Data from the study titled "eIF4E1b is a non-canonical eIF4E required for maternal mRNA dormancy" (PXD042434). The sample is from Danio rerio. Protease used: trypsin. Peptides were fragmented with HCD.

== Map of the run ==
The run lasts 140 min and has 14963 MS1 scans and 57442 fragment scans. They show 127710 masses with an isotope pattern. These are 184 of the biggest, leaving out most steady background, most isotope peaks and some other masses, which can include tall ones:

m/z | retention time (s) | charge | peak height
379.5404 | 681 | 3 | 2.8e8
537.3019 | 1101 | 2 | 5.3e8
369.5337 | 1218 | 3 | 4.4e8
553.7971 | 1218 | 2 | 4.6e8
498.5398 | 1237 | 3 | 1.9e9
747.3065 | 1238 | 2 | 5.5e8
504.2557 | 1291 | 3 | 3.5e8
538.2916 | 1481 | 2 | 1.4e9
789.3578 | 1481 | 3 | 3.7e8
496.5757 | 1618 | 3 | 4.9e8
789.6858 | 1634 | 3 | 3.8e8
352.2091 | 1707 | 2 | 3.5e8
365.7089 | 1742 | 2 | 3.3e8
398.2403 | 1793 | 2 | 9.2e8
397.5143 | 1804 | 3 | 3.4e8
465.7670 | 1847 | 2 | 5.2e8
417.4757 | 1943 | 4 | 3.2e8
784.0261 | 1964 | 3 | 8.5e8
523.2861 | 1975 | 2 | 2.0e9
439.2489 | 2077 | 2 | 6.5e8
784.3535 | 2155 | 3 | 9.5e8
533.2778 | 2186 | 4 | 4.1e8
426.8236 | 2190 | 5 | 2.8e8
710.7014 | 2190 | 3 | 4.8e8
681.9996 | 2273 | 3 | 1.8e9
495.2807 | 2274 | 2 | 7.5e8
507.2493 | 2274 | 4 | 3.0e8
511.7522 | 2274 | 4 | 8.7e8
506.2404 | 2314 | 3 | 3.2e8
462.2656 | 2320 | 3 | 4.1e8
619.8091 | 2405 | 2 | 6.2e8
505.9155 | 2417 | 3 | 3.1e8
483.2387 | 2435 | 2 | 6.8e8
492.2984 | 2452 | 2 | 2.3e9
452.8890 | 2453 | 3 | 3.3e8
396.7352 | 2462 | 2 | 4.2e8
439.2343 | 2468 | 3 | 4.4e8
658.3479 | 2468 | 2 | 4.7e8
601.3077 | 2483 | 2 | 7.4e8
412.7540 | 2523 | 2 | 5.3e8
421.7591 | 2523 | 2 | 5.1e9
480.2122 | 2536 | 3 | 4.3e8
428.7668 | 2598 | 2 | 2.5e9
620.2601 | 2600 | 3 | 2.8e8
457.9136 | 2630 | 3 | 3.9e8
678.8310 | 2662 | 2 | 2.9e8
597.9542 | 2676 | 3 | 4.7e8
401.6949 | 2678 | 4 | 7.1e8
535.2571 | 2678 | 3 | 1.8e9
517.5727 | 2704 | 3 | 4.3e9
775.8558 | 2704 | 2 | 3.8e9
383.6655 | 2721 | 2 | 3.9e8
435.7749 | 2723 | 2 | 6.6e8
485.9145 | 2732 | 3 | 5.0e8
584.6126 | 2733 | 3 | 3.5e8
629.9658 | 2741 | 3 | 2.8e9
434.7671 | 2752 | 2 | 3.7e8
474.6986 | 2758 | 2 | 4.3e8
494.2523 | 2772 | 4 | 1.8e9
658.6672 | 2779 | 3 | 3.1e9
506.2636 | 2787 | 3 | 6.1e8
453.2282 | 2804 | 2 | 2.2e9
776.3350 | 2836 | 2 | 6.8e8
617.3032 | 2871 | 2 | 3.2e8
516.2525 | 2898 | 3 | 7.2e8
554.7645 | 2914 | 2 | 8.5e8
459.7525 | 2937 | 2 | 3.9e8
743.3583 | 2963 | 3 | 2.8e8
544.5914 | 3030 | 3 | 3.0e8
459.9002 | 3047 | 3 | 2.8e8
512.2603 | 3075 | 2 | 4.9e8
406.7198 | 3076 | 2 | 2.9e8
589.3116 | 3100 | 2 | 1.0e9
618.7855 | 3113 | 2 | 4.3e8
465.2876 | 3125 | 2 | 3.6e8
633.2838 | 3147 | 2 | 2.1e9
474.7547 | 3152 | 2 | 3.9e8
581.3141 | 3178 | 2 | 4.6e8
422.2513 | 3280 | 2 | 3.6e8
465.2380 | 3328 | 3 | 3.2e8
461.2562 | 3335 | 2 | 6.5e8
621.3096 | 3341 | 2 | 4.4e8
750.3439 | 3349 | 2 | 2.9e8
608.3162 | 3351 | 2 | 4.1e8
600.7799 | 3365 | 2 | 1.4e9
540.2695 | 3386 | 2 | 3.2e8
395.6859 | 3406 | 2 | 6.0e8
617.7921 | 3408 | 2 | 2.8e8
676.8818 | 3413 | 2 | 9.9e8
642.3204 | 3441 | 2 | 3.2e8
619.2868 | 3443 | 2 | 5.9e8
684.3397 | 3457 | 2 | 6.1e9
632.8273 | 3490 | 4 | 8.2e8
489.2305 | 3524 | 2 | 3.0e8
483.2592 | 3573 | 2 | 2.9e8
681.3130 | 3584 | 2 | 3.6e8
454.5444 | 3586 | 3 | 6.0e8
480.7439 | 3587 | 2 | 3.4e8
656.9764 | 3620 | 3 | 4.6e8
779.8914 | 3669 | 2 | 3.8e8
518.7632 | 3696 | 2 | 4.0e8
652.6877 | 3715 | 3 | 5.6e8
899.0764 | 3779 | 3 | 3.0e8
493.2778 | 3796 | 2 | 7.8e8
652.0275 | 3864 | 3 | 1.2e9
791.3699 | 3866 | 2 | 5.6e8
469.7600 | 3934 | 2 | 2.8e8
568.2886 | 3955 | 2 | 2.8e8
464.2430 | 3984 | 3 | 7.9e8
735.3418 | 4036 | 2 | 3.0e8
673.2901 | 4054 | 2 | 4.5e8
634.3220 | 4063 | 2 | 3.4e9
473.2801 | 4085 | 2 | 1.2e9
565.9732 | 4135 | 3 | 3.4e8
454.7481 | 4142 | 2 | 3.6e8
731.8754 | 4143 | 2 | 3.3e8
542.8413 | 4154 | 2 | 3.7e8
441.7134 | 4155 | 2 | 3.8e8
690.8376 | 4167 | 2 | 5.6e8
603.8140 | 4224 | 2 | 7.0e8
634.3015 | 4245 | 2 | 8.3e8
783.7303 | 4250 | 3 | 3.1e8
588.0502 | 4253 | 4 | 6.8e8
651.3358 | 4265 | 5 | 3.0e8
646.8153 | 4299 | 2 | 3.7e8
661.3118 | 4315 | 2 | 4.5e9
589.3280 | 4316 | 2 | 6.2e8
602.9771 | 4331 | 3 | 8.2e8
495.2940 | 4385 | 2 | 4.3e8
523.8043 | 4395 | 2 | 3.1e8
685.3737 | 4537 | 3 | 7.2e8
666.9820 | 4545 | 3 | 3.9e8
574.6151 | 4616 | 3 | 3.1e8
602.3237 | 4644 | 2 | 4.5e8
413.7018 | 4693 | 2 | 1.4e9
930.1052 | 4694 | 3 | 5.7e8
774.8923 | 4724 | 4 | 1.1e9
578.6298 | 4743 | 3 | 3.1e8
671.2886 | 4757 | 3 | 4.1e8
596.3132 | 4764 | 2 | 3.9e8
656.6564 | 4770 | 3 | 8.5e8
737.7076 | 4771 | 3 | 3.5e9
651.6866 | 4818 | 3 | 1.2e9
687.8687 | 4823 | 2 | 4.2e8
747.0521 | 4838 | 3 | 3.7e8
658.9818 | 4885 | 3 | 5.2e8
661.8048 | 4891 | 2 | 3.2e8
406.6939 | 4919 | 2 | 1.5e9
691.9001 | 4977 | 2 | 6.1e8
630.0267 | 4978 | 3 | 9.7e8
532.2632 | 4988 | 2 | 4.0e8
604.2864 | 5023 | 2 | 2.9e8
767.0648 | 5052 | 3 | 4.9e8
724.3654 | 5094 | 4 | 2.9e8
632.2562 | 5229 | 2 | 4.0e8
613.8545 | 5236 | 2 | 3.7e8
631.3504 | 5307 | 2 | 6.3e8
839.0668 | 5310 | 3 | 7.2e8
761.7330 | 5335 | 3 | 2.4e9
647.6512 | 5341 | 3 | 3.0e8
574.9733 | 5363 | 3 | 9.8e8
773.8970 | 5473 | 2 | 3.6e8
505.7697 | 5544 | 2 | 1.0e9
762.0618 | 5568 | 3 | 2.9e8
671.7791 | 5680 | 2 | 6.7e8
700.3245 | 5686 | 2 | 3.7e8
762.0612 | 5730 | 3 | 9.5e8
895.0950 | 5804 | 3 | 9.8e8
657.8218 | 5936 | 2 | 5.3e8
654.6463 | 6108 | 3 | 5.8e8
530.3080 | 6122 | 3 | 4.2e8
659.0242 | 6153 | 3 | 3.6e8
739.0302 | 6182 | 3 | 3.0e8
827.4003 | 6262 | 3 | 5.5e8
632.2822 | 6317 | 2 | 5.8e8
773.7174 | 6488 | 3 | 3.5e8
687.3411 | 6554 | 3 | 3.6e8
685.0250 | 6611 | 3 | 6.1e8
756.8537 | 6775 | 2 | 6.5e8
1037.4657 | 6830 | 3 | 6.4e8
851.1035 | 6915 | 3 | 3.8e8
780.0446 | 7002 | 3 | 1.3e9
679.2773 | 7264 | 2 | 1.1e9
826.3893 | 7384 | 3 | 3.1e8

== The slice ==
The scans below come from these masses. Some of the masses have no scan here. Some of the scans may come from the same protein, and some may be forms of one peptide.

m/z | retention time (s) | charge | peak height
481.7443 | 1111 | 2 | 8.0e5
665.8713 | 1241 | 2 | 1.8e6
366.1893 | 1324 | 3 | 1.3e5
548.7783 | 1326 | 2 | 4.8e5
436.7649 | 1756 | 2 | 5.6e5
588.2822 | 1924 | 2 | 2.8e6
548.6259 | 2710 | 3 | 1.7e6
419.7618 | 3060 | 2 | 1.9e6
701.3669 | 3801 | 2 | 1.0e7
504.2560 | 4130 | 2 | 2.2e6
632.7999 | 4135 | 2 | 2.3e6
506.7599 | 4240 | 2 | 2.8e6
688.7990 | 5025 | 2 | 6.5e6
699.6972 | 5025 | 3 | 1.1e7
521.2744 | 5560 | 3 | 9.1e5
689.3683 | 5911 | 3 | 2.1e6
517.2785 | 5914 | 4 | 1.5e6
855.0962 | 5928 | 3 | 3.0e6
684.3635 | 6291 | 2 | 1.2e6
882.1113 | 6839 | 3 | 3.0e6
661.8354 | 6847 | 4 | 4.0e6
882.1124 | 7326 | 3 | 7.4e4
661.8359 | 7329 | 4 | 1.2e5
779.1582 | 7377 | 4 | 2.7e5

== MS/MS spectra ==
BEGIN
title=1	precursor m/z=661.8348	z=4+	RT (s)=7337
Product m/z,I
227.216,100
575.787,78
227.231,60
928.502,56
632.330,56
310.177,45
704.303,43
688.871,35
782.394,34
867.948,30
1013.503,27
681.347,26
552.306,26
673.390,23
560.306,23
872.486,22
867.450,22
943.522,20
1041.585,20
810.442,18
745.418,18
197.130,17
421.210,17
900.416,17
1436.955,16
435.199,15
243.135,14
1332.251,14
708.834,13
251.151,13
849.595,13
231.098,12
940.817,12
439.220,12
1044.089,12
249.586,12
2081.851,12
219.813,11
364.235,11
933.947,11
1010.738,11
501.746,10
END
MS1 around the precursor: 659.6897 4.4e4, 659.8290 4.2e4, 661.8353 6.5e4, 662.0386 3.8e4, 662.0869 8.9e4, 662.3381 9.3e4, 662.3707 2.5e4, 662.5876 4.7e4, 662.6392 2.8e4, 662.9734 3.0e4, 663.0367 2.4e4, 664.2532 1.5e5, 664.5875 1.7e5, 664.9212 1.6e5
Peptide call: DYRPGDPVLHLLLEDETELEYK
Match confidence: firm
From: Unconventional myosin-Va isoform X2 (myo5ab, A0A8M3API9)
Fragment annotation:
- int(PV), 197.130
- int(ET), 231.098
- int(LE), 243.135
- int(LH), 251.151
- y2, 310.177
- int(LHL), 364.235
- y3-H2O, 421.210
- b3, 435.199
- y3, 439.220
- y4, 552.306
- b10++, 575.787
- b11++, 632.330
- y5, 681.347
- b12++, 688.871
- b6, 704.303
- b13++, 745.418
- y6, 782.394
- b15++, 867.450
- b15++ iso1, 867.948
- b8, 900.416
- b9, 1013.503

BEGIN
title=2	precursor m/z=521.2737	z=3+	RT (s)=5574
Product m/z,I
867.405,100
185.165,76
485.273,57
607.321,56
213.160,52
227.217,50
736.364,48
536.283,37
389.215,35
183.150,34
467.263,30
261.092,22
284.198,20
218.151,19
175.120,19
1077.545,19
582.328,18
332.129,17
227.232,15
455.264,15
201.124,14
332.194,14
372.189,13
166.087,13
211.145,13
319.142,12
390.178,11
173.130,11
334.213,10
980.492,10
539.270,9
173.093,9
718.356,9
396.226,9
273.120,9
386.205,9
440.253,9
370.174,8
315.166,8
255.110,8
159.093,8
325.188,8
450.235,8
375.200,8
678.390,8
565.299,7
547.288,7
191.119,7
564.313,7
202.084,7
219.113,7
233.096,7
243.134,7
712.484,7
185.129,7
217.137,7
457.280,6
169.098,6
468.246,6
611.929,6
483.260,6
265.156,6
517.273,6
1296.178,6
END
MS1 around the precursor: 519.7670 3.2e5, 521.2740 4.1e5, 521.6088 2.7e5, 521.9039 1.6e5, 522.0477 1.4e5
Peptide call: VLASNPIMEAFGNAK
Match confidence: firm
From: Unconventional myosin-Va isoform X2 (myo5ab, A0A8M3API9)
Fragment annotation:
- int(PI-CO), 183.150
- int(LA), 185.129
- a2, 185.165
- int(AF-CO), 191.119
- y2-NH3, 201.124
- int(SN), 202.084
- int(PI), 211.145
- b2, 213.160
- y2, 218.151
- int(AF), 219.113
- int(ME-CO), 233.096
- int(ASN-H2O), 255.110
- int(ME), 261.092
- int(ASN), 273.120
- b3, 284.198
- y3-NH3, 315.166
- int(FGN), 319.142
- int(NPI), 325.188
- int(MEA), 332.129
- y3, 332.194
- int(ASNP), 370.174
- y4-NH3, 372.189
- int(LASN), 386.205
- y4, 389.215
- int(AFGN), 390.178
- a5, 457.280
- b5-H2O, 467.263
- b5-NH3, 468.246
- b5, 485.273
- y5, 536.283
- y10++, 539.270
- b6-H2O, 564.313
- b6-NH3, 565.299
- b6, 582.328
- y6, 607.321
- b7-NH3, 678.390
- y7-H2O, 718.356
- y7, 736.364
- y8, 867.405
- y9, 980.492
- y10, 1077.545

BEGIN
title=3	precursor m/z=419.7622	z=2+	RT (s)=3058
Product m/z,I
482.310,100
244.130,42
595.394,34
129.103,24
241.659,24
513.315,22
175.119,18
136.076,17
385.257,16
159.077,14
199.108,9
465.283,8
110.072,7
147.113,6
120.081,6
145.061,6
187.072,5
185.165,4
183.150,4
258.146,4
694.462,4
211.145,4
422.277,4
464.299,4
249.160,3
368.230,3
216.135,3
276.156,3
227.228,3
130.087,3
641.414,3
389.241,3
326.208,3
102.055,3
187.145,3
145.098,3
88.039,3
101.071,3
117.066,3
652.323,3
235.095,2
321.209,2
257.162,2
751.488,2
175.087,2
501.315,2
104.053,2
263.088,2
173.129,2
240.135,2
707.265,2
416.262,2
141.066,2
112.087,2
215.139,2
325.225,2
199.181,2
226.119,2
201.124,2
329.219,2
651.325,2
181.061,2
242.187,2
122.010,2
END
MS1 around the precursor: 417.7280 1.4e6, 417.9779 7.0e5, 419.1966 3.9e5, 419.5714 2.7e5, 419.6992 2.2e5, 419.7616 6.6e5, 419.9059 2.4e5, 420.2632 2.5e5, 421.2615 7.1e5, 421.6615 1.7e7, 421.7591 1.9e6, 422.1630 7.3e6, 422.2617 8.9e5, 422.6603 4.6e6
Peptide call: SGVLPPLR
Match confidence: firm
From: Unconventional myosin-Va isoform X2 (myo5ab, A0A8M3API9)
Fragment annotation:
- immonium R-NH3, 112.087
- a2, 117.066
- b2, 145.061
- y1, 175.119
- int(LP-CO), 183.150
- int(LP), 211.145
- a3, 216.135
- b3-H2O, 226.119
- y4++, 241.659
- b3, 244.130
- y3-NH3, 368.230
- y3, 385.257
- y4-H2O, 464.299
- y4-NH3, 465.283
- y4, 482.310
- y5, 595.394
- y6, 694.462
- y7, 751.488

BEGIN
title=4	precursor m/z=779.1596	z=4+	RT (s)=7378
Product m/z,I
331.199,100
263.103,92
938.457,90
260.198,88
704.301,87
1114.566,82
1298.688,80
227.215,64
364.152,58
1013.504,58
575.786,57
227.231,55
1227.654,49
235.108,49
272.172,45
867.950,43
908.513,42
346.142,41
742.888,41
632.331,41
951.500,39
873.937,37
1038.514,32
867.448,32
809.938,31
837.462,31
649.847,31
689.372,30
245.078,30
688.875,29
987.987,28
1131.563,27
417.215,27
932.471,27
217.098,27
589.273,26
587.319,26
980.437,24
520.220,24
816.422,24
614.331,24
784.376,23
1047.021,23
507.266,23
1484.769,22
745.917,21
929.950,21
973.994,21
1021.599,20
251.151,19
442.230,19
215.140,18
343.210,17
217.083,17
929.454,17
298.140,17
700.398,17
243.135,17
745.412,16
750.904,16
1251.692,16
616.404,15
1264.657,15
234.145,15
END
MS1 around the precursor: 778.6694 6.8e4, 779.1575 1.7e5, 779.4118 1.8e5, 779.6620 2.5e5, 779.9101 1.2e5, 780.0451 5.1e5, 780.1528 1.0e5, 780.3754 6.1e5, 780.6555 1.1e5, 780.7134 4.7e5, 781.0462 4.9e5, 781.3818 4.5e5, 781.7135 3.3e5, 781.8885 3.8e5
Relative to scan 1, this peptide measures about 469.30 Da heavier. The peaks in common include scan 1's b6, b9, b10++, b11++, b12++, b13++ and b15++. Moved by the same mass: scan 1's y3 to 908.513 (y7 here), y4 to 1021.599 (y8 here), y6 to 1251.692 (y10 here).
Peptide call: DYRPGDPVLHLLLEDETELEYKLDLK
Match confidence: firm
From: Unconventional myosin-Va isoform X2 (myo5ab, A0A8M3API9)
Fragment annotation:
- y2, 260.198
- b9++, 507.266
- b10++, 575.786
- b5, 589.273
- y5, 616.404
- b11++, 632.331
- b12++, 688.875
- b12++ iso1, 689.372
- b6, 704.301
- b13++, 745.412
- b13++ iso1, 745.917
- b14++, 809.938
- b15++, 867.448
- b15++ iso1, 867.950
- y7, 908.513
- b17-NH3++, 973.994
- b9, 1013.504
- y8, 1021.599
- b18-NH3++, 1038.514
- b18++, 1047.021
- y10, 1251.692
Apparently also in the isolation window: FDTVEDFWALYNHIQQPSK (3+, m/z 780.05): y2 234.145, b2 263.103, y3 331.199, b3 364.152, y5 587.319, y6 700.398, y7 837.462, y8 951.500, y9 1114.566, y10 1227.654, y11 1298.688, y12 1484.769

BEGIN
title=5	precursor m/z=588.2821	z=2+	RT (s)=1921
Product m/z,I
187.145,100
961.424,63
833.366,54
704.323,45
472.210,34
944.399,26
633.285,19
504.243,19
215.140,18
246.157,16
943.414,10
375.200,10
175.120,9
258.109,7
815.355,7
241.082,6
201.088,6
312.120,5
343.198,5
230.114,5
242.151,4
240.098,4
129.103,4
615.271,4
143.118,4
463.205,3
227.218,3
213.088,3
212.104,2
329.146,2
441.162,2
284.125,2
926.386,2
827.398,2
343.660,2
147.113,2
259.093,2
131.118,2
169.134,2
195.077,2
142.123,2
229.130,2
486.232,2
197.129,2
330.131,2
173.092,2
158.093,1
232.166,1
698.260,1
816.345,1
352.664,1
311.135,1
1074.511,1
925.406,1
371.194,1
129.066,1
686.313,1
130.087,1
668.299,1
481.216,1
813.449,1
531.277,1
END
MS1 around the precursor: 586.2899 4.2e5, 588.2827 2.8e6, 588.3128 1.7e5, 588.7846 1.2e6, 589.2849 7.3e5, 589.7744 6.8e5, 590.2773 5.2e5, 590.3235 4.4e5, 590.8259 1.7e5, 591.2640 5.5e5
Peptide call: TLQEAEEEAR
Match confidence: firm
From: Unconventional myosin-Va isoform X2 (myo5ab, A0A8M3API9)
Fragment annotation:
- y1-NH3, 158.093
- int(EA-CO), 173.092
- y1, 175.120
- a2, 187.145
- b2-H2O, 197.129
- int(EA), 201.088
- b2, 215.140
- y2-NH3, 229.130
- int(QE-CO), 230.114
- int(QE-H2O), 240.098
- int(EE-H2O), 241.082
- int(LQ), 242.151
- y2, 246.157
- int(QE), 258.109
- int(EE), 259.093
- int(QEA-H2O), 311.135
- int(EAE-H2O), 312.120
- int(QEA), 329.146
- int(EAE), 330.131
- b3, 343.198
- y6-H2O++, 343.660
- y6++, 352.664
- int(LQE), 371.194
- y3, 375.200
- y8-H2O++, 472.210
- y8++, 481.216
- y4-H2O, 486.232
- y4, 504.243
- y5-H2O, 615.271
- y5, 633.285
- y6-H2O, 686.313
- y6, 704.323
- y7-H2O, 815.355
- y7-NH3, 816.345
- y7, 833.366
- y8-H2O, 943.414
- y8-NH3, 944.399
- y8, 961.424
- y9, 1074.511

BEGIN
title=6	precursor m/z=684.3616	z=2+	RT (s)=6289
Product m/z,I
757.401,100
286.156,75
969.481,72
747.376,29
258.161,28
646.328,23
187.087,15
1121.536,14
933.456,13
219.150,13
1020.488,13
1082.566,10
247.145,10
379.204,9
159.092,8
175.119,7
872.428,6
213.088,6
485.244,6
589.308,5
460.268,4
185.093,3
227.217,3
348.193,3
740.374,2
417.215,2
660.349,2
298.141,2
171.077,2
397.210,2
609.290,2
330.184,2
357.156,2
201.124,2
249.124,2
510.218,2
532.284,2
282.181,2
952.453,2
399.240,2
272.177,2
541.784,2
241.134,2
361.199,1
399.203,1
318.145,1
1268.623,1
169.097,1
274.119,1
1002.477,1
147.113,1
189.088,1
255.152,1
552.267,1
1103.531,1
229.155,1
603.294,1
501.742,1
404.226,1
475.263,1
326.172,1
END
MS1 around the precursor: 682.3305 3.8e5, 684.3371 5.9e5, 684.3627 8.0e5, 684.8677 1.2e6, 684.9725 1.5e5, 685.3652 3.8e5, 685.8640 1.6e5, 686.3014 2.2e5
Peptide call: VWIPDPAEVWR
Match confidence: firm
From: Unconventional myosin-Va isoform X2 (myo5ab, A0A8M3API9)
Fragment annotation:
- immonium W, 159.092
- int(PA), 169.097
- y1, 175.119
- int(PD-CO), 185.093
- int(PD), 213.088
- a2, 258.161
- b2, 286.156
- int(PAE), 298.141
- int(IPD), 326.172
- y2, 361.199
- y6++, 379.204
- int(PAEV), 397.210
- b3, 399.240
- y3, 460.268
- y8++, 485.244
- int(PDPAE), 510.218
- y9++, 541.784
- y4, 589.308
- int(PDPAEV), 609.290
- y5, 660.349
- y6-NH3, 740.374
- y6, 757.401
- y7, 872.428
- y8-NH3, 952.453
- y8, 969.481
- y9, 1082.566
Apparently also in the isolation window: VFTSWTGGGAAASR (2+, m/z 684.34): b2 247.145, b3 348.193, y4 404.226, y5 475.263, y6 532.284, y8 646.328, y9 747.376, y10 933.456, y11 1020.488, y12 1121.536

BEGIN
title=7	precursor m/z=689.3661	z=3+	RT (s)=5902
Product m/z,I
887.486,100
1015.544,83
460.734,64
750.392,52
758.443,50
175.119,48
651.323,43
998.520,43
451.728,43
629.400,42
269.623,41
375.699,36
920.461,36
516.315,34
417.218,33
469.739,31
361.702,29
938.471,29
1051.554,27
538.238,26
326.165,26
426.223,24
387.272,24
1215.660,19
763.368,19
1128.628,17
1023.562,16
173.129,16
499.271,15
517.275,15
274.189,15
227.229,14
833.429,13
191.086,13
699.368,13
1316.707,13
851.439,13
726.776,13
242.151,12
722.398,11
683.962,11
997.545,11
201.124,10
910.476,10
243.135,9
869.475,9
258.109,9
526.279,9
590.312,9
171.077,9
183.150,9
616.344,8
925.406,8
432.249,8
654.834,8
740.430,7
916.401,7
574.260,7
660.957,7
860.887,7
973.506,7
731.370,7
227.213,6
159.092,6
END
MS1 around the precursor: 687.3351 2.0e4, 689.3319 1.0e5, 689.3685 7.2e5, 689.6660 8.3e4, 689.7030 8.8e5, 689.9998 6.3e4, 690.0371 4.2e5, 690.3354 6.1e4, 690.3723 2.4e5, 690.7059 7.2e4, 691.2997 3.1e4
Peptide call: HREDLVTSLQEELELVR
Match confidence: firm
From: Unconventional myosin-Va isoform X2 (myo5ab, A0A8M3API9)
Fragment annotation:
- int(VT-CO), 173.129
- y1, 175.119
- int(VT), 201.124
- int(LQ), 242.151
- int(EL), 243.135
- int(QE), 258.109
- b4++, 269.623
- y2, 274.189
- b5++, 326.165
- b6++, 375.699
- y3, 387.272
- b7-H2O++, 417.218
- b7++, 426.223
- b8-H2O++, 460.734
- b8++, 469.739
- y8-H2O++, 499.271
- y4, 516.315
- b9-H2O++, 517.275
- b9++, 526.279
- b4, 538.238
- b10++, 590.312
- y5, 629.400
- b5, 651.323
- b11++, 654.834
- a6, 722.398
- y6-H2O, 740.430
- b6, 750.392
- y6, 758.443
- b7-H2O, 833.429
- b7, 851.439
- y7-H2O, 869.475
- y7, 887.486
- a8, 910.476
- b8-H2O, 920.461
- b8, 938.471
- y8-NH3, 998.520
- y8, 1015.544
- a9, 1023.562
- b9, 1051.554
- y9, 1128.628
- y10, 1215.660
- y11, 1316.707

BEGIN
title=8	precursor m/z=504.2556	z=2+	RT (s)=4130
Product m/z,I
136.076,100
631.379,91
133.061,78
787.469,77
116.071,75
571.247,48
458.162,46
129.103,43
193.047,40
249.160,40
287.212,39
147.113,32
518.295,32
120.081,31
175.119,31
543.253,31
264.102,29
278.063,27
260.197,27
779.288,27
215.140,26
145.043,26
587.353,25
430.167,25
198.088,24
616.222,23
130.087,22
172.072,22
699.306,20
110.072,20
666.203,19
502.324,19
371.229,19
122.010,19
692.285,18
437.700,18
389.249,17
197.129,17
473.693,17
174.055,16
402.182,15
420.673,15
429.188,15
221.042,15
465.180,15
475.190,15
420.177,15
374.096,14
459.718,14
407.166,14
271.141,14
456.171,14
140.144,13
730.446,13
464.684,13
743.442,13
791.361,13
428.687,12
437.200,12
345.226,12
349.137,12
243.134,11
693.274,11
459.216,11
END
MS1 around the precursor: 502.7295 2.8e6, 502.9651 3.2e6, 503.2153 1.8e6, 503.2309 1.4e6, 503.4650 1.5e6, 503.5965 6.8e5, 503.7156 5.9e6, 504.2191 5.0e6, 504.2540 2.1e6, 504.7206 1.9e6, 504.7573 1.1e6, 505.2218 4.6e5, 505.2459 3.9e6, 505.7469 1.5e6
Peptide call: AC[+45.9877]GVLETIR
Match confidence: good
From: Unconventional myosin-Va isoform X2 (myo5ab, A0A8M3API9)
Fragment annotation:
- y1, 175.119
- a2, 193.047
- b2, 221.042
- b3, 278.063
- y3, 389.249
- y4, 518.295
- y5, 631.379
- y6, 730.446
- y7, 787.469

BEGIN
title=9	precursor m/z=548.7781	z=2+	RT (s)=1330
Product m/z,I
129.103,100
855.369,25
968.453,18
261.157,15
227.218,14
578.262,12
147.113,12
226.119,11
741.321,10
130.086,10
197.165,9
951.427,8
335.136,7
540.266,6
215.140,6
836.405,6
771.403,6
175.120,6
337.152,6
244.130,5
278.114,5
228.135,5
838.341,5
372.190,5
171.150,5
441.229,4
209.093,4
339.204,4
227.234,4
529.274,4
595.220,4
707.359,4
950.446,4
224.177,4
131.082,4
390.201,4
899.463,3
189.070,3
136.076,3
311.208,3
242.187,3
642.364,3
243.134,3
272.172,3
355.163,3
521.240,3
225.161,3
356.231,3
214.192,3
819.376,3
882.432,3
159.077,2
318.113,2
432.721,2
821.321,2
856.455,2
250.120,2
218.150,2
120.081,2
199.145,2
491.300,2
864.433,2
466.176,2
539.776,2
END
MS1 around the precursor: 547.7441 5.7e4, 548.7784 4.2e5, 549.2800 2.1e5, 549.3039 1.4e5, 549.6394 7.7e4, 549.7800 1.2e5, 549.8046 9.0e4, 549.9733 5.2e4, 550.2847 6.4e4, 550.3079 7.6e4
Peptide call: KLNYGMENK
Match confidence: firm
From: Unconventional myosin-Va isoform X2 (myo5ab, A0A8M3API9)
Fragment annotation:
- y1-H2O, 129.103
- y1-NH3, 130.086
- immonium Y, 136.076
- y1, 147.113
- int(GM), 189.070
- a2, 214.192
- b2-H2O, 224.177
- b2-NH3, 225.161
- int(LN), 228.135
- b2, 242.187
- y2-NH3, 244.130
- int(NY-CO), 250.120
- y2, 261.157
- int(NY), 278.114
- int(GME), 318.113
- int(NYG), 335.136
- b3-NH3, 339.204
- b3, 356.231
- y3-H2O, 372.190
- y3, 390.201
- int(NYGM), 466.176
- y4, 521.240
- parent-H2O++, 539.776
- parent-NH3++, 540.266
- y5, 578.262
- b6, 707.359
- y6, 741.321
- b7-NH3, 819.376
- b7, 836.405
- y7-NH3, 838.341
- y7, 855.369
- b8, 950.446
- y8-NH3, 951.427
- y8, 968.453

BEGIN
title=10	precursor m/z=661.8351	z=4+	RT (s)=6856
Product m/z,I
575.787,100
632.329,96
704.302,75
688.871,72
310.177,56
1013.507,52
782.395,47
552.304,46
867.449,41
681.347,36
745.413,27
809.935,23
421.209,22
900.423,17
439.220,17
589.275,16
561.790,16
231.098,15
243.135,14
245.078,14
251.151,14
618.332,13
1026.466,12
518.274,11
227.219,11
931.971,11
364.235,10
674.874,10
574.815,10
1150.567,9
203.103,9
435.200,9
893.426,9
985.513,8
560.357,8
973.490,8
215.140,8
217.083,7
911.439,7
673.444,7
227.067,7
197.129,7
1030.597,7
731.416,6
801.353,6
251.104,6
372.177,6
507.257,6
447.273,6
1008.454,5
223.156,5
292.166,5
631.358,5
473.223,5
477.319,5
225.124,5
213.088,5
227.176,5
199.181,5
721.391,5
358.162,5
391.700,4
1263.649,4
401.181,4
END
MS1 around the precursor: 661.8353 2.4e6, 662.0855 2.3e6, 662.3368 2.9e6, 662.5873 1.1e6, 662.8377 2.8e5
Same precursor as scan 1, but 8 min earlier. Shared peaks include that scan's b12++, b13++, b15++, y2, y3, y4, y5 and y6.
Peptide call: DYRPGDPVLHLLLEDETELEYK
Match confidence: firm
From: Unconventional myosin-Va isoform X2 (myo5ab, A0A8M3API9)
Fragment annotation:
- int(PV), 197.129
- int(LL-CO), 199.181
- int(ET-CO), 203.103
- int(DP), 213.088
- int(LE-CO), 215.140
- int(ED-CO), 217.083
- int(LH-CO), 223.156
- int(LE-H2O), 225.124
- int(ED-H2O), 227.067
- int(LL), 227.176
- int(ET), 231.098
- int(LE), 243.135
- int(ED), 245.078
- a2, 251.104
- int(LH), 251.151
- y2-H2O, 292.166
- y2, 310.177
- int(LED), 358.162
- int(LHL), 364.235
- int(ELE), 372.177
- y6++, 391.700
- b7++, 401.181
- y3-H2O, 421.209
- b3, 435.200
- y3, 439.220
- int(PVLH), 447.273
- int(ETEL), 473.223
- int(LHLL), 477.319
- b9++, 507.257
- y4, 552.304
- int(PVLHL), 560.357
- b10++, 575.787
- b5, 589.275
- b11++, 632.329
- int(PVLHLL), 673.444
- y5, 681.347
- b12++, 688.871
- b6, 704.302
- b13++, 745.413
- y6, 782.395
- b7, 801.353
- b14++, 809.935
- b15++, 867.449
- y7-H2O, 893.426
- b8, 900.423
- y7, 911.439
- b16++, 931.971
- b17-H2O++, 973.490
- a9, 985.513
- y8-H2O, 1008.454
- b9, 1013.507
- y8, 1026.466
- b10, 1150.567
- b11, 1263.649

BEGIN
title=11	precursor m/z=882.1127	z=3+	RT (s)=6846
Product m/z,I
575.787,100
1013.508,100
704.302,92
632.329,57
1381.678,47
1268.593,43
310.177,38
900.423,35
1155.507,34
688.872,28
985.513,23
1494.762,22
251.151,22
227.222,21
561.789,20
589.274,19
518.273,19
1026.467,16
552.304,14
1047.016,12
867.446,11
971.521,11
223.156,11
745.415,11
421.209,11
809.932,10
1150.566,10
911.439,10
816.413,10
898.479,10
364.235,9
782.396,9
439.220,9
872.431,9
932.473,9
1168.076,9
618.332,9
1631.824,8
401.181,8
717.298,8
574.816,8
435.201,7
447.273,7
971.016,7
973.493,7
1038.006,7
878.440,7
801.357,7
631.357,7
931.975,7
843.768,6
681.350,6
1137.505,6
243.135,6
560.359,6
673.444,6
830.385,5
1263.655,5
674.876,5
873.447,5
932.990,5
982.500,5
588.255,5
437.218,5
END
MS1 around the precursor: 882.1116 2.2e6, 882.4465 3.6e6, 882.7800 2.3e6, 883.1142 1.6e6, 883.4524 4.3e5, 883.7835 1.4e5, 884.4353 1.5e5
Same neutral mass as scan 10, in a different charge state and at about the same time. Shared peaks include that scan's b16++, y2, y3, y4, y5, y6, y7 and y8.
Peptide call: DYRPGDPVLHLLLEDETELEYK
Match confidence: firm
From: Unconventional myosin-Va isoform X2 (myo5ab, A0A8M3API9)
Fragment annotation:
- int(LH-CO), 223.156
- int(LE), 243.135
- int(LH), 251.151
- y2, 310.177
- int(LHL), 364.235
- b7++, 401.181
- y3-H2O, 421.209
- b3, 435.201
- y3, 439.220
- int(PVLH), 447.273
- y4, 552.304
- int(PVLHL), 560.359
- b10++, 575.787
- b5, 589.274
- b11++, 632.329
- int(PVLHLL), 673.444
- y5, 681.350
- b12++, 688.872
- b6, 704.302
- b13++, 745.415
- y6, 782.396
- b7, 801.357
- b14++, 809.932
- y13++, 816.413
- y21+++, 843.768
- b15++, 867.446
- a8, 872.431
- b8, 900.423
- y7, 911.439
- b16++, 931.975
- b16++ iso1, 932.473
- y16++, 971.016
- y16++ iso1, 971.521
- b17-H2O++, 973.493
- b17++, 982.500
- a9, 985.513
- b9, 1013.508
- y8, 1026.467
- b18-H2O++, 1038.006
- b18++, 1047.016
- y9-H2O, 1137.505
- b10, 1150.566
- y9, 1155.507
- b20++, 1168.076
- b11, 1263.655
- y10, 1268.593
- y11, 1381.678
- y12, 1494.762
- y13, 1631.824

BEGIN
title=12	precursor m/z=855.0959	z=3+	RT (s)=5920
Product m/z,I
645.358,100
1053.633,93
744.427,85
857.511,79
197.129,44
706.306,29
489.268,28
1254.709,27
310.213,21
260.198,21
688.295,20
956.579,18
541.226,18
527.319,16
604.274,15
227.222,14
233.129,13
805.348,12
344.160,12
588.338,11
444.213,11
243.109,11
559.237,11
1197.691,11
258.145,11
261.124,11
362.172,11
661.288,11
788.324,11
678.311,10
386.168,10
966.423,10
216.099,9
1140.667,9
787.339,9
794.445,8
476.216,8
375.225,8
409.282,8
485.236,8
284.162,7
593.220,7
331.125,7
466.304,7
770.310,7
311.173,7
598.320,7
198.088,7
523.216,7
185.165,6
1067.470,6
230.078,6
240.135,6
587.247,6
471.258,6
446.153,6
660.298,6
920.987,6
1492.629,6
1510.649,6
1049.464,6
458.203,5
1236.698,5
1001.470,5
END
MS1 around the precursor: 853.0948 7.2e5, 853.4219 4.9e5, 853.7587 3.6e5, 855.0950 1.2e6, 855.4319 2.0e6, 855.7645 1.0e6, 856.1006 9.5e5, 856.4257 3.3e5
Peptide call: LGSADDFPYTNQGGSPVIVGVNDLK
Match confidence: firm
From: Unconventional myosin-Va isoform X2 (myo5ab, A0A8M3API9)
Fragment annotation:
- int(PV), 197.129
- int(TN-H2O), 198.088
- int(TN), 216.099
- int(ND), 230.078
- int(PY-CO), 233.129
- b3-H2O, 240.135
- int(NQ), 243.109
- b3, 258.145
- y2, 260.198
- int(PY), 261.124
- int(SPV), 284.162
- int(PVI), 310.213
- b4-H2O, 311.173
- int(GSAD), 331.125
- int(PYT-H2O), 344.160
- int(PYT), 362.172
- y3, 375.225
- int(GVND), 386.168
- int(PVIV), 409.282
- b5, 444.213
- int(PVIVG), 466.304
- y4-H2O, 471.258
- int(PYTN), 476.216
- y4, 489.268
- int(DFPY), 523.216
- y10++, 527.319
- b6-H2O, 541.226
- b6, 559.237
- y5, 588.338
- int(PYTNQ), 604.274
- y6, 645.358
- a7, 678.311
- b7-H2O, 688.295
- b7, 706.306
- y7, 744.427
- y8, 857.511
- y9, 956.579
- b9, 966.423
- b10-H2O, 1049.464
- y10, 1053.633
- b10, 1067.470
- y11, 1140.667
- y12, 1197.691
- y13-H2O, 1236.698
- y13, 1254.709
- b15-H2O, 1492.629
- b15, 1510.649

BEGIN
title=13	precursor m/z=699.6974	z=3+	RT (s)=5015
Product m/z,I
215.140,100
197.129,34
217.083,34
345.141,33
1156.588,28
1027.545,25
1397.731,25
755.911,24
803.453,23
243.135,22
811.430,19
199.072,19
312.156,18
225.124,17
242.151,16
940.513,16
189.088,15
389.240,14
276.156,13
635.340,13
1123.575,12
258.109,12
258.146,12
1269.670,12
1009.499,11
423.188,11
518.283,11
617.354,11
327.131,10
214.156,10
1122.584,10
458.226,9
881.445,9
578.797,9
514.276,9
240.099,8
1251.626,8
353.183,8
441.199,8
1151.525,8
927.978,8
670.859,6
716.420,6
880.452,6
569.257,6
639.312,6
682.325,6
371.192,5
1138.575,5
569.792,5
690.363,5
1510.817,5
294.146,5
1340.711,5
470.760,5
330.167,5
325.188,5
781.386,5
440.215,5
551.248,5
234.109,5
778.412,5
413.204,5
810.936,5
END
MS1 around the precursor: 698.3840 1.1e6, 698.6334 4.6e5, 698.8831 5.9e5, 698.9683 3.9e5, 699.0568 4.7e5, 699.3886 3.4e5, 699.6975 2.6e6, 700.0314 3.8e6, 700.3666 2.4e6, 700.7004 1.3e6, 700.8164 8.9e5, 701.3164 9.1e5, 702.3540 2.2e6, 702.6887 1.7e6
Peptide call: ELSEQIGAIESHSVVELEK
Match confidence: firm
From: Unconventional myosin-Va isoform X2 (myo5ab, A0A8M3API9)
Fragment annotation:
- int(SE-CO), 189.088
- int(SE-H2O), 199.072
- int(QI-CO), 214.156
- a2, 215.140
- int(SE), 217.083
- b2-H2O, 225.124
- int(EQ-H2O), 240.099
- int(QI), 242.151
- b2, 243.135
- int(EQ), 258.109
- y2-H2O, 258.146
- y2, 276.156
- b3-H2O, 312.156
- int(SEQ-H2O), 327.131
- b3, 330.167
- int(SEQ), 345.141
- int(EQI-H2O), 353.183
- int(EQI), 371.192
- y3, 389.240
- b4-H2O, 441.199
- int(LSEQ), 458.226
- y8++, 470.760
- y9++, 514.276
- y4, 518.283
- b5-H2O, 569.257
- y10-H2O++, 569.792
- y10++, 578.797
- y5, 617.354
- y11++, 635.340
- b12-NH3++, 639.312
- y12++, 670.859
- b13-H2O++, 682.325
- y13-H2O++, 690.363
- y6, 716.420
- y14++, 755.911
- y7, 803.453
- y15-H2O++, 810.936
- y15-NH3++, 811.430
- y17++, 927.978
- y8, 940.513
- y9, 1027.545
- y10-H2O, 1138.575
- y10, 1156.588
- y11, 1269.670
- y12, 1340.711
- y13, 1397.731
- y14, 1510.817

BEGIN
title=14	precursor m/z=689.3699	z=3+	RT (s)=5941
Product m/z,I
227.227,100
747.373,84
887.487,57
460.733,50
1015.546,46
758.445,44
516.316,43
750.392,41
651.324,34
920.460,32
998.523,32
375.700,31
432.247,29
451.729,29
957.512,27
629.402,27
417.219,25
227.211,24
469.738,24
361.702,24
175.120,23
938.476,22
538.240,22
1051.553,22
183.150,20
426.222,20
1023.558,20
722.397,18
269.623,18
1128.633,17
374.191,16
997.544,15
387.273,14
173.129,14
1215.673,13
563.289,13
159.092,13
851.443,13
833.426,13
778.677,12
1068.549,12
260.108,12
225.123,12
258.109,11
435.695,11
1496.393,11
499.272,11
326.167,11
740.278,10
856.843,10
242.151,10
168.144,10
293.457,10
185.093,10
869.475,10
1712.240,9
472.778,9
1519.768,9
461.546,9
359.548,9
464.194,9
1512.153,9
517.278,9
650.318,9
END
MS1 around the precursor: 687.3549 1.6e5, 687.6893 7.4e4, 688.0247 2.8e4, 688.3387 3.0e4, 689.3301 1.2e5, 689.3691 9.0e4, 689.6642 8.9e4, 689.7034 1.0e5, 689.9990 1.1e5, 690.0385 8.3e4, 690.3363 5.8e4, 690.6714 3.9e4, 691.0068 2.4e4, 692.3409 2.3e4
The same precursor as scan 7. The peaks in common include that scan's y3, y4, y5, y6, y7, y8, y9 and y10.
Peptide call: HREDLVTSLQEELELVR
Match confidence: firm
From: Unconventional myosin-Va isoform X2 (myo5ab, A0A8M3API9)
Fragment annotation:
- y1, 175.120
- int(LQ), 242.151
- int(QE), 258.109
- b4++, 269.623
- b5++, 326.167
- b6++, 375.700
- y3, 387.273
- b7-H2O++, 417.219
- b7++, 426.222
- b8-H2O++, 460.733
- b8++, 469.738
- y8-H2O++, 499.272
- y4, 516.316
- b9-H2O++, 517.278
- b4, 538.240
- y5, 629.402
- b5, 651.324
- a6, 722.397
- b6, 750.392
- y6, 758.445
- b7-H2O, 833.426
- b7, 851.443
- y7-H2O, 869.475
- y7, 887.487
- b8-H2O, 920.460
- b8, 938.476
- y8-H2O, 997.544
- y8-NH3, 998.523
- y8, 1015.546
- a9, 1023.558
- b9, 1051.553
- y9, 1128.633
- y10, 1215.673

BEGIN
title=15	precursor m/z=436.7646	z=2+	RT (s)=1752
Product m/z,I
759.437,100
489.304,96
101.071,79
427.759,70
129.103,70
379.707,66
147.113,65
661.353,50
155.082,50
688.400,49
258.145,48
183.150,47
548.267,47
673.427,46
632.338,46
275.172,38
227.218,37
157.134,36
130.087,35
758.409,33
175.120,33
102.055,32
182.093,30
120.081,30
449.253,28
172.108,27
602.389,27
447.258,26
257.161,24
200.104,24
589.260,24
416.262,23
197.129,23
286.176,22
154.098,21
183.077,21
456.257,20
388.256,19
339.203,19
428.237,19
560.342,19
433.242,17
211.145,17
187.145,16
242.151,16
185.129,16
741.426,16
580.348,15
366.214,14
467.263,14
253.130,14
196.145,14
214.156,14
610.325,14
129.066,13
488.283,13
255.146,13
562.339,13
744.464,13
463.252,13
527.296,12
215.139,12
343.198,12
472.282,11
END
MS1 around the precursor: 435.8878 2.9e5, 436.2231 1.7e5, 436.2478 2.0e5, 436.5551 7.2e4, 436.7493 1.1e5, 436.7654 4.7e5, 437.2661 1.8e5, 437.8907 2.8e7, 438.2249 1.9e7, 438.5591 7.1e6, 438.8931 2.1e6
Peptide call: QAAITLQK
Match confidence: firm
From: Unconventional myosin-Va isoform X2 (myo5ab, A0A8M3API9)
Fragment annotation:
- a1, 101.071
- y1-H2O, 129.103
- y1-NH3, 130.087
- y1, 147.113
- a2, 172.108
- b2-H2O, 182.093
- b2-NH3, 183.077
- b2, 200.104
- b3-H2O, 253.130
- y2-H2O, 257.161
- y2-NH3, 258.145
- y2, 275.172
- int(AIT), 286.176
- int(TLQ), 343.198
- b4-H2O, 366.214
- y3, 388.256
- parent-H2O++, 427.759
- b5-H2O, 467.263
- y4-NH3, 472.282
- y4, 489.304
- b6-H2O, 580.348
- y5, 602.389
- y6, 673.427
- y7, 744.464

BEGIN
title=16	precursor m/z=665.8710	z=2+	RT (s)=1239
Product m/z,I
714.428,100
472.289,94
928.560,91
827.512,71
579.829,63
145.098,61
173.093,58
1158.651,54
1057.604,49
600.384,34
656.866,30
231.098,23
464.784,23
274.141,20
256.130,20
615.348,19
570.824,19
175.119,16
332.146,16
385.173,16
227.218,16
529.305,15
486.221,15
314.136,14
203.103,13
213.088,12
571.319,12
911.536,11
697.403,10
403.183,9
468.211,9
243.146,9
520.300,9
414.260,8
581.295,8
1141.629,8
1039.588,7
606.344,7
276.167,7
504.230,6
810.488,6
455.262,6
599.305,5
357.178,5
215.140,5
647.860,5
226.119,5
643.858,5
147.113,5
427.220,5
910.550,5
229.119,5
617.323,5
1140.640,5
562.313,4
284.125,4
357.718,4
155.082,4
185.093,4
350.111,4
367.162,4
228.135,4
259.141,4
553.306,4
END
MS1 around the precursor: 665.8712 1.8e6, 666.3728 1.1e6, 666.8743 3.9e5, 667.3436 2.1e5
Peptide call: TATETLNKPVTR
Match confidence: firm
From: Unconventional myosin-Va isoform X2 (myo5ab, A0A8M3API9)
Fragment annotation:
- a2, 145.098
- b2-H2O, 155.082
- b2, 173.093
- y1, 175.119
- int(TE-CO), 203.103
- int(TE-H2O), 213.088
- int(TL), 215.140
- int(LN), 228.135
- int(TE), 231.098
- int(NK), 243.146
- b3-H2O, 256.130
- y2-NH3, 259.141
- b3, 274.141
- y2, 276.167
- int(TET-H2O), 314.136
- int(TET), 332.146
- y6++, 357.718
- b4-H2O, 385.173
- b4, 403.183
- y7++, 414.260
- y4-NH3, 455.262
- y8++, 464.784
- y4, 472.289
- b5-H2O, 486.221
- b5, 504.230
- y9-H2O++, 520.300
- y9++, 529.305
- y10-H2O++, 570.824
- y10-NH3++, 571.319
- y10++, 579.829
- b6-H2O, 599.305
- y5, 600.384
- y11-H2O++, 606.344
- y11++, 615.348
- parent-H2O++, 656.866
- y6-NH3, 697.403
- y6, 714.428
- y7-NH3, 810.488
- y7, 827.512
- y8-H2O, 910.550
- y8-NH3, 911.536
- y8, 928.560
- y9-H2O, 1039.588
- y9, 1057.604
- y10-H2O, 1140.640
- y10-NH3, 1141.629
- y10, 1158.651

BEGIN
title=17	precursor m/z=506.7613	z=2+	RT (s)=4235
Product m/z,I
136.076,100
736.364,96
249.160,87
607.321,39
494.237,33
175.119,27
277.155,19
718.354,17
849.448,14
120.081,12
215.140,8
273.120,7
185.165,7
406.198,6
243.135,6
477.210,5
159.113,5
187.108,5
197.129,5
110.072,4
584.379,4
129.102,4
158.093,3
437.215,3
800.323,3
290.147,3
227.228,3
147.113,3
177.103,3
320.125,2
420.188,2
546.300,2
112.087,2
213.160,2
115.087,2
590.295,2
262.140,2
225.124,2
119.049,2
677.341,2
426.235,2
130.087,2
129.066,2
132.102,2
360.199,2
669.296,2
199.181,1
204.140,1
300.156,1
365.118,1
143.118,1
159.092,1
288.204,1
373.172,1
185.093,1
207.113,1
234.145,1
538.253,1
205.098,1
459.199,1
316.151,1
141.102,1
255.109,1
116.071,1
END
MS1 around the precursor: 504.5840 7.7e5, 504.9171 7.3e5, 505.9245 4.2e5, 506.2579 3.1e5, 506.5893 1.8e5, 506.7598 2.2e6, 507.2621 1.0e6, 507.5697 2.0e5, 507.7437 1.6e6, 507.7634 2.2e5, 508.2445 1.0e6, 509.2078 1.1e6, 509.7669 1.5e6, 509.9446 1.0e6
Peptide call: YIEIGFDR
Match confidence: firm
From: Unconventional myosin-Va isoform X2 (myo5ab, A0A8M3API9)
Fragment annotation:
- immonium R-NH3, 112.087
- immonium F, 120.081
- immonium Y, 136.076
- y1-NH3, 158.093
- y1, 175.119
- int(GF-CO), 177.103
- int(GF), 205.098
- int(IE-CO), 215.140
- int(IE-H2O), 225.124
- int(IE), 243.135
- a2, 249.160
- y2-NH3, 273.120
- b2, 277.155
- y2, 290.147
- int(EIG), 300.156
- int(GFD), 320.125
- b3, 406.198
- y3-NH3, 420.188
- y3, 437.215
- y4-NH3, 477.210
- y4, 494.237
- y5-NH3, 590.295
- y5, 607.321
- y6-H2O, 718.354
- y6, 736.364
- y7, 849.448

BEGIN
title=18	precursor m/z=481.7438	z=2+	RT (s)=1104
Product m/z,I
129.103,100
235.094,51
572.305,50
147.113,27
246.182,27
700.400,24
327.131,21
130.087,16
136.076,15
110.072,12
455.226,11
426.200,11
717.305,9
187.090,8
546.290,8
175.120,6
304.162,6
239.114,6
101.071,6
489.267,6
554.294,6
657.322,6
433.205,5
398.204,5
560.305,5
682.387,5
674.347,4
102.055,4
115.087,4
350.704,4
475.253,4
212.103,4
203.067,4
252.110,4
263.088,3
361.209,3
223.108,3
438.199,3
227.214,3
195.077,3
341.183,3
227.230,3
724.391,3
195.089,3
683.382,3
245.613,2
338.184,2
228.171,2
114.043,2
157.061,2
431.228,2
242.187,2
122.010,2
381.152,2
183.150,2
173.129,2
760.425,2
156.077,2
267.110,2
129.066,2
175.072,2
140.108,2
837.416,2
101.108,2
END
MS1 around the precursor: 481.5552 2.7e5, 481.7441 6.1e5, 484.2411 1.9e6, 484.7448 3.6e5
Peptide call: C[+45.9877]IKPNDVK
Match confidence: good
From: Unconventional myosin-Va isoform X2 (myo5ab, A0A8M3API9)
Fragment annotation:
- immonium K, 101.108
- a1, 122.010
- y1-H2O, 129.103
- y1-NH3, 130.087
- y1, 147.113
- int(PN), 212.103
- y2-H2O, 228.171
- a2, 235.094
- int(IK), 242.187
- y2, 246.182
- b2, 263.088
- int(PND), 327.131
- y6++, 350.704
- y3, 361.209
- int(PNDV), 426.200
- int(KPND), 455.226
- y4, 475.253
- y5-H2O, 554.294
- y5, 572.305
- y6-H2O, 682.387
- y6, 700.400
- b6, 717.305

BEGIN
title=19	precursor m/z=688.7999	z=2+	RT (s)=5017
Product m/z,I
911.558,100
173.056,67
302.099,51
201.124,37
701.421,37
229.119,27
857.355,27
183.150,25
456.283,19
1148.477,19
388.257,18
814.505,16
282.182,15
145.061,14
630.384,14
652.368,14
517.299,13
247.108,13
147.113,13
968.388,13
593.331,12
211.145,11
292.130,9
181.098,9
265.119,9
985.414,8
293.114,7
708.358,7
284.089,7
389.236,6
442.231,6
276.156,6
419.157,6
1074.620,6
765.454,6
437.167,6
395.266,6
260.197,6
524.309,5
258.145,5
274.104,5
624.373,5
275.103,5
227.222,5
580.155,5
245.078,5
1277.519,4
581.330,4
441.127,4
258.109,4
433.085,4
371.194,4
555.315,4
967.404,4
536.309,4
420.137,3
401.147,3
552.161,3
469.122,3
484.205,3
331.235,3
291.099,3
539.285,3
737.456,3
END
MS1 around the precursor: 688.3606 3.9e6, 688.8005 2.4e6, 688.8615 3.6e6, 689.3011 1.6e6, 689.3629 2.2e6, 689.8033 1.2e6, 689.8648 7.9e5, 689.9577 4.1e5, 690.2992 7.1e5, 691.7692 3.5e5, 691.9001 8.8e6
Peptide call: VEYQC[+45.9877]DGFLEK
Match confidence: good
From: Unconventional myosin-Va isoform X2 (myo5ab, A0A8M3API9)
Fragment annotation:
- y1, 147.113
- a2, 201.124
- b2, 229.119
- y2-H2O, 258.145
- y2, 276.156
- y3, 389.236
- int(YQC[+45.9877]), 441.127
- int(C[+45.9877]DGF), 469.122
- y8-H2O++, 484.205
- y4, 536.309
- y5, 593.331
- y6, 708.358
- y7, 857.355
- y8-H2O, 967.404
- y8-NH3, 968.388
- y8, 985.414
- y9, 1148.477
- y10, 1277.519

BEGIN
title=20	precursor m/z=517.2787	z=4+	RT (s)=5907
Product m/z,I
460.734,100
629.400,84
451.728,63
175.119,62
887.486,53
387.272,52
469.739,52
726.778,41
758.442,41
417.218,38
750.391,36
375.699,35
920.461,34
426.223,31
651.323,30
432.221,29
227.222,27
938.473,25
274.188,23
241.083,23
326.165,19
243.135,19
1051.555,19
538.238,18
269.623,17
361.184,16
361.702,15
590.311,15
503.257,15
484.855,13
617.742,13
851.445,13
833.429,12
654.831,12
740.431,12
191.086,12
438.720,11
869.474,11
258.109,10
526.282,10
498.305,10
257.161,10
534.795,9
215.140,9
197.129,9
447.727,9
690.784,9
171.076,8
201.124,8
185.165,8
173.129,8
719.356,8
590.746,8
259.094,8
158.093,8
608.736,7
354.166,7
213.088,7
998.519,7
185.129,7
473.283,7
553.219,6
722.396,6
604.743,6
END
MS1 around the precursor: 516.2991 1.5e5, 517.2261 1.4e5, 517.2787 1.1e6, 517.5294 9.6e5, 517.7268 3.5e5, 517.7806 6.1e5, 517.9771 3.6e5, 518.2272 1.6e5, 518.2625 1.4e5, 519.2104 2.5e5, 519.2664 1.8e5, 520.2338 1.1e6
Same neutral mass as scan 14, in a different charge state. The peaks in common include that scan's b8, b8++, b9, y1, y3, y5, y6 and y7.
Peptide call: HREDLVTSLQEELELVR
Match confidence: firm
From: Unconventional myosin-Va isoform X2 (myo5ab, A0A8M3API9)
Fragment annotation:
- y1-NH3, 158.093
- int(VT-CO), 173.129
- y1, 175.119
- int(VT), 201.124
- int(EL-CO), 215.140
- int(EE-H2O), 241.083
- int(EL), 243.135
- y2-NH3, 257.161
- int(QE), 258.109
- int(EE), 259.094
- b4++, 269.623
- y2, 274.188
- b5++, 326.165
- b6++, 375.699
- y3, 387.272
- b7-H2O++, 417.218
- b7++, 426.223
- b8-H2O++, 460.734
- b8++, 469.739
- y4-H2O, 498.305
- b9++, 526.282
- b4, 538.238
- b10++, 590.311
- y5, 629.400
- b5, 651.323
- b11++, 654.831
- b12++, 719.356
- a6, 722.396
- y6-H2O, 740.431
- b6, 750.391
- y6, 758.442
- b7-H2O, 833.429
- b7, 851.445
- y7-H2O, 869.474
- y7, 887.486
- b8-H2O, 920.461
- b8, 938.473
- y8-NH3, 998.519
- b9, 1051.555

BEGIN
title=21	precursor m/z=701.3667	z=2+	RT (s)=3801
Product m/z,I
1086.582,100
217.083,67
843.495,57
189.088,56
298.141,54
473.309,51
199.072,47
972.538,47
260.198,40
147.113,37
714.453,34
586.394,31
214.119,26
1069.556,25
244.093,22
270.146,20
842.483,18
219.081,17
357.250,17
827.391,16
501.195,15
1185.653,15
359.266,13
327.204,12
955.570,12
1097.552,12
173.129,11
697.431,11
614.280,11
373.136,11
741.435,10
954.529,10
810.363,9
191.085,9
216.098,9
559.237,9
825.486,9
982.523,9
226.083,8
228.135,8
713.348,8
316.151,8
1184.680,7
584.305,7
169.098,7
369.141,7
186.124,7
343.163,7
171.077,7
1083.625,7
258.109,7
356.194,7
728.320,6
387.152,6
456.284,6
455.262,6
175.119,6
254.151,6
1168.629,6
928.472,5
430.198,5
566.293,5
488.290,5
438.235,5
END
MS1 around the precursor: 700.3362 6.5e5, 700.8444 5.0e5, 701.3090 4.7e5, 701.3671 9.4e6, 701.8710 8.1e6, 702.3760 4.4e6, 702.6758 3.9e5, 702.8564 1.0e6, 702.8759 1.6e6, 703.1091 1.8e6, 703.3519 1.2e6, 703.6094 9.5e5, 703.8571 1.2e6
Peptide call: DTVNEEQINVLK
Match confidence: firm
From: Unconventional myosin-Va isoform X2 (myo5ab, A0A8M3API9)
Fragment annotation:
- y1, 147.113
- int(VN-CO), 186.124
- a2, 189.088
- b2-H2O, 199.072
- int(VN), 214.119
- int(NE-CO), 216.098
- b2, 217.083
- int(NE-H2O), 226.083
- int(IN), 228.135
- int(NE), 244.093
- int(EQ), 258.109
- y2, 260.198
- b3-H2O, 298.141
- b3, 316.151
- int(INV), 327.204
- int(VNE), 343.163
- int(QIN), 356.194
- y3, 359.266
- int(EEQ-H2O), 369.141
- int(NEE), 373.136
- int(EEQ), 387.152
- b4, 430.198
- int(QINV), 455.262
- y4-NH3, 456.284
- y4, 473.309
- int(NEEQ), 501.195
- b5, 559.237
- y5, 586.394
- y6-NH3, 697.431
- y6, 714.453
- y7-H2O, 825.486
- y7, 843.495
- y8-H2O, 954.529
- y8, 972.538
- y9-NH3, 1069.556
- y9, 1086.582
- y10-NH3, 1168.629
- y10, 1185.653

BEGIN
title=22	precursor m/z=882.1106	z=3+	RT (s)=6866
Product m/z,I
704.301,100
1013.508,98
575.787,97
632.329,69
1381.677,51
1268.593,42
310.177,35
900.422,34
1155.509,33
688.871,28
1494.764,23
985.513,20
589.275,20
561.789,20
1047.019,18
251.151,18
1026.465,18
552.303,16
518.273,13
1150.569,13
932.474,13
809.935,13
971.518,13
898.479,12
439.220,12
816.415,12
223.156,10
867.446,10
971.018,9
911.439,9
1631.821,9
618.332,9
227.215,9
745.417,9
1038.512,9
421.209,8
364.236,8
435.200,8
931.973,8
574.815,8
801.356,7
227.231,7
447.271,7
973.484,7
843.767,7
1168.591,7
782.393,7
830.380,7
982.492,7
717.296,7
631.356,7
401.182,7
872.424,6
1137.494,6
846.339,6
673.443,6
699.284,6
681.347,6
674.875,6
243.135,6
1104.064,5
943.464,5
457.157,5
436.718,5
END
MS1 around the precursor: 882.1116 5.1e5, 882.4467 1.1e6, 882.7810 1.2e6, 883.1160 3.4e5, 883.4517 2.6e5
The same neutral mass as scan 1, at another charge, but 8 min earlier. The peaks in common include that scan's b12++, b13++, b15++, y2, y3, y4, y5 and y6.
Peptide call: DYRPGDPVLHLLLEDETELEYK
Match confidence: firm
From: Unconventional myosin-Va isoform X2 (myo5ab, A0A8M3API9)
Fragment annotation:
- int(LH-CO), 223.156
- int(LE), 243.135
- int(LH), 251.151
- y2, 310.177
- int(LHL), 364.236
- b7++, 401.182
- y3-H2O, 421.209
- b3, 435.200
- y3, 439.220
- int(PVLH), 447.271
- y4, 552.303
- b10++, 575.787
- b5, 589.275
- b11++, 632.329
- int(PVLHLL), 673.443
- y5, 681.347
- b12++, 688.871
- b6, 704.301
- b13++, 745.417
- y6, 782.393
- b7, 801.356
- b14++, 809.935
- y13++, 816.415
- y21+++, 843.767
- b15++, 867.446
- a8, 872.424
- b8, 900.422
- y7, 911.439
- b16++, 931.973
- b16++ iso1, 932.474
- y16++, 971.018
- y16++ iso1, 971.518
- b17-H2O++, 973.484
- b17++, 982.492
- a9, 985.513
- b9, 1013.508
- y8, 1026.465
- b18++, 1047.019
- y9-H2O, 1137.494
- b10, 1150.569
- y9, 1155.509
- y10, 1268.593
- y11, 1381.677
- y12, 1494.764
- y13, 1631.821

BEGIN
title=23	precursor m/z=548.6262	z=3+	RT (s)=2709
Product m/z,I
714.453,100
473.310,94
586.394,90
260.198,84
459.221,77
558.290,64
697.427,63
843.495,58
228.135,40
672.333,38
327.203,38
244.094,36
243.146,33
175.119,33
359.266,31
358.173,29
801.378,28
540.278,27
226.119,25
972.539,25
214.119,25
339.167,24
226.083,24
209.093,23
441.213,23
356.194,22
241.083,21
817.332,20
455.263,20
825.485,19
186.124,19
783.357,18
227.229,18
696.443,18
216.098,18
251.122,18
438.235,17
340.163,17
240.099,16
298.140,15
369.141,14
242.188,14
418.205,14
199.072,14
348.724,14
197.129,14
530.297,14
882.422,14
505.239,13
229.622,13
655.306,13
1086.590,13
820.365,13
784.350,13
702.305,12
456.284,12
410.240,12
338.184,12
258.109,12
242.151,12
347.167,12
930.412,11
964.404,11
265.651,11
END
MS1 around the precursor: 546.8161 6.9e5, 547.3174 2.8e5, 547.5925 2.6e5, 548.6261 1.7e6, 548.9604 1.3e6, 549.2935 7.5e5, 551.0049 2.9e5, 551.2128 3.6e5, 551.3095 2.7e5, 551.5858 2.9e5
Relative to scan 21, the neutral mass is about 242.14 Da heavier. Recurring here: scan 21's y2, y3, y4, y5, y6, y7, y8 and y9. Shifted by that mass: scan 21's b2 to 459.221 (b4 here), b3 to 558.290 (b5 here), b4 to 672.333 (b6 here), b5 to 801.378 (b7 here).
Peptide call: NKDTVNEEQINVLK
Match confidence: firm
From: Unconventional myosin-Va isoform X2 (myo5ab, A0A8M3API9)
Fragment annotation:
- int(VN-CO), 186.124
- int(VN), 214.119
- int(NE-CO), 216.098
- int(NE-H2O), 226.083
- b2-NH3, 226.119
- int(IN), 228.135
- int(EQ-H2O), 240.099
- int(QI), 242.151
- y2-H2O, 242.188
- b2, 243.146
- int(NE), 244.094
- int(EQ), 258.109
- y2, 260.198
- int(INV), 327.203
- b3-H2O, 340.163
- int(QIN), 356.194
- b3, 358.173
- y3, 359.266
- b4-H2O, 441.213
- int(QINV), 455.263
- y4-NH3, 456.284
- b4, 459.221
- y4, 473.310
- a5, 530.297
- b5-H2O, 540.278
- b5, 558.290
- y5, 586.394
- b6-NH3, 655.306
- b6, 672.333
- y6-NH3, 697.427
- y6, 714.453
- b7-NH3, 784.350
- b7, 801.378
- y7-H2O, 825.485
- y7, 843.495
- b8, 930.412
- y8, 972.539
- y9, 1086.590

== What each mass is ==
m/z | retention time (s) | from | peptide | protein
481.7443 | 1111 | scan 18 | C[+45.9877]IKPNDVK | myo5ab
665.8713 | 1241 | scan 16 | TATETLNKPVTR | myo5ab
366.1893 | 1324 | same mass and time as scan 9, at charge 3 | KLNYGMENK | myo5ab
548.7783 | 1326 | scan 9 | KLNYGMENK | myo5ab
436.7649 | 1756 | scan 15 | QAAITLQK | myo5ab
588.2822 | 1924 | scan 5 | TLQEAEEEAR | myo5ab
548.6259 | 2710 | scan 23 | NKDTVNEEQINVLK | myo5ab
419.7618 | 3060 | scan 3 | SGVLPPLR | myo5ab
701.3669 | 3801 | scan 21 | DTVNEEQINVLK | myo5ab
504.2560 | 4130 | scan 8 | AC[+45.9877]GVLETIR | myo5ab
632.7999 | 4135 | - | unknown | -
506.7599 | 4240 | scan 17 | YIEIGFDR | myo5ab
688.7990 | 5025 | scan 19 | VEYQC[+45.9877]DGFLEK | myo5ab
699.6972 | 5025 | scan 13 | ELSEQIGAIESHSVVELEK | myo5ab
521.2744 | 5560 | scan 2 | VLASNPIMEAFGNAK | myo5ab
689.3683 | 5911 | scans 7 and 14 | HREDLVTSLQEELELVR | myo5ab
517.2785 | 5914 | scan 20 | HREDLVTSLQEELELVR | myo5ab
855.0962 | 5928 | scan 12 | LGSADDFPYTNQGGSPVIVGVNDLK | myo5ab
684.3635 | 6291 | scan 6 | VWIPDPAEVWR | myo5ab
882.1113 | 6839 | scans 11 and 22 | DYRPGDPVLHLLLEDETELEYK | myo5ab
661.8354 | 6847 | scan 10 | DYRPGDPVLHLLLEDETELEYK | myo5ab
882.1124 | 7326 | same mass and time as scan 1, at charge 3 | DYRPGDPVLHLLLEDETELEYK | myo5ab
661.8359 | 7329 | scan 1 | DYRPGDPVLHLLLEDETELEYK | myo5ab
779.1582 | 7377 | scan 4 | DYRPGDPVLHLLLEDETELEYKLDLK | myo5ab

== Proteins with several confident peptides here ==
- Scans 1, 2, 3, 4, 5, 6, 7, 8, 9, 10, 11, 12, 13, 14, 15, 16, 17, 18, 19, 20, 21, 22 and 23: 18 peptides of Unconventional myosin-Va isoform X2 (myo5ab, A0A8M3API9). These scans cover residues 13-23, 30-63, 196-210, 223-230, 279-303, 382-393, 557-581, 651-658, 674-682, 782-789, 911-919, 936-954 and 961-987 of its 1800 residues.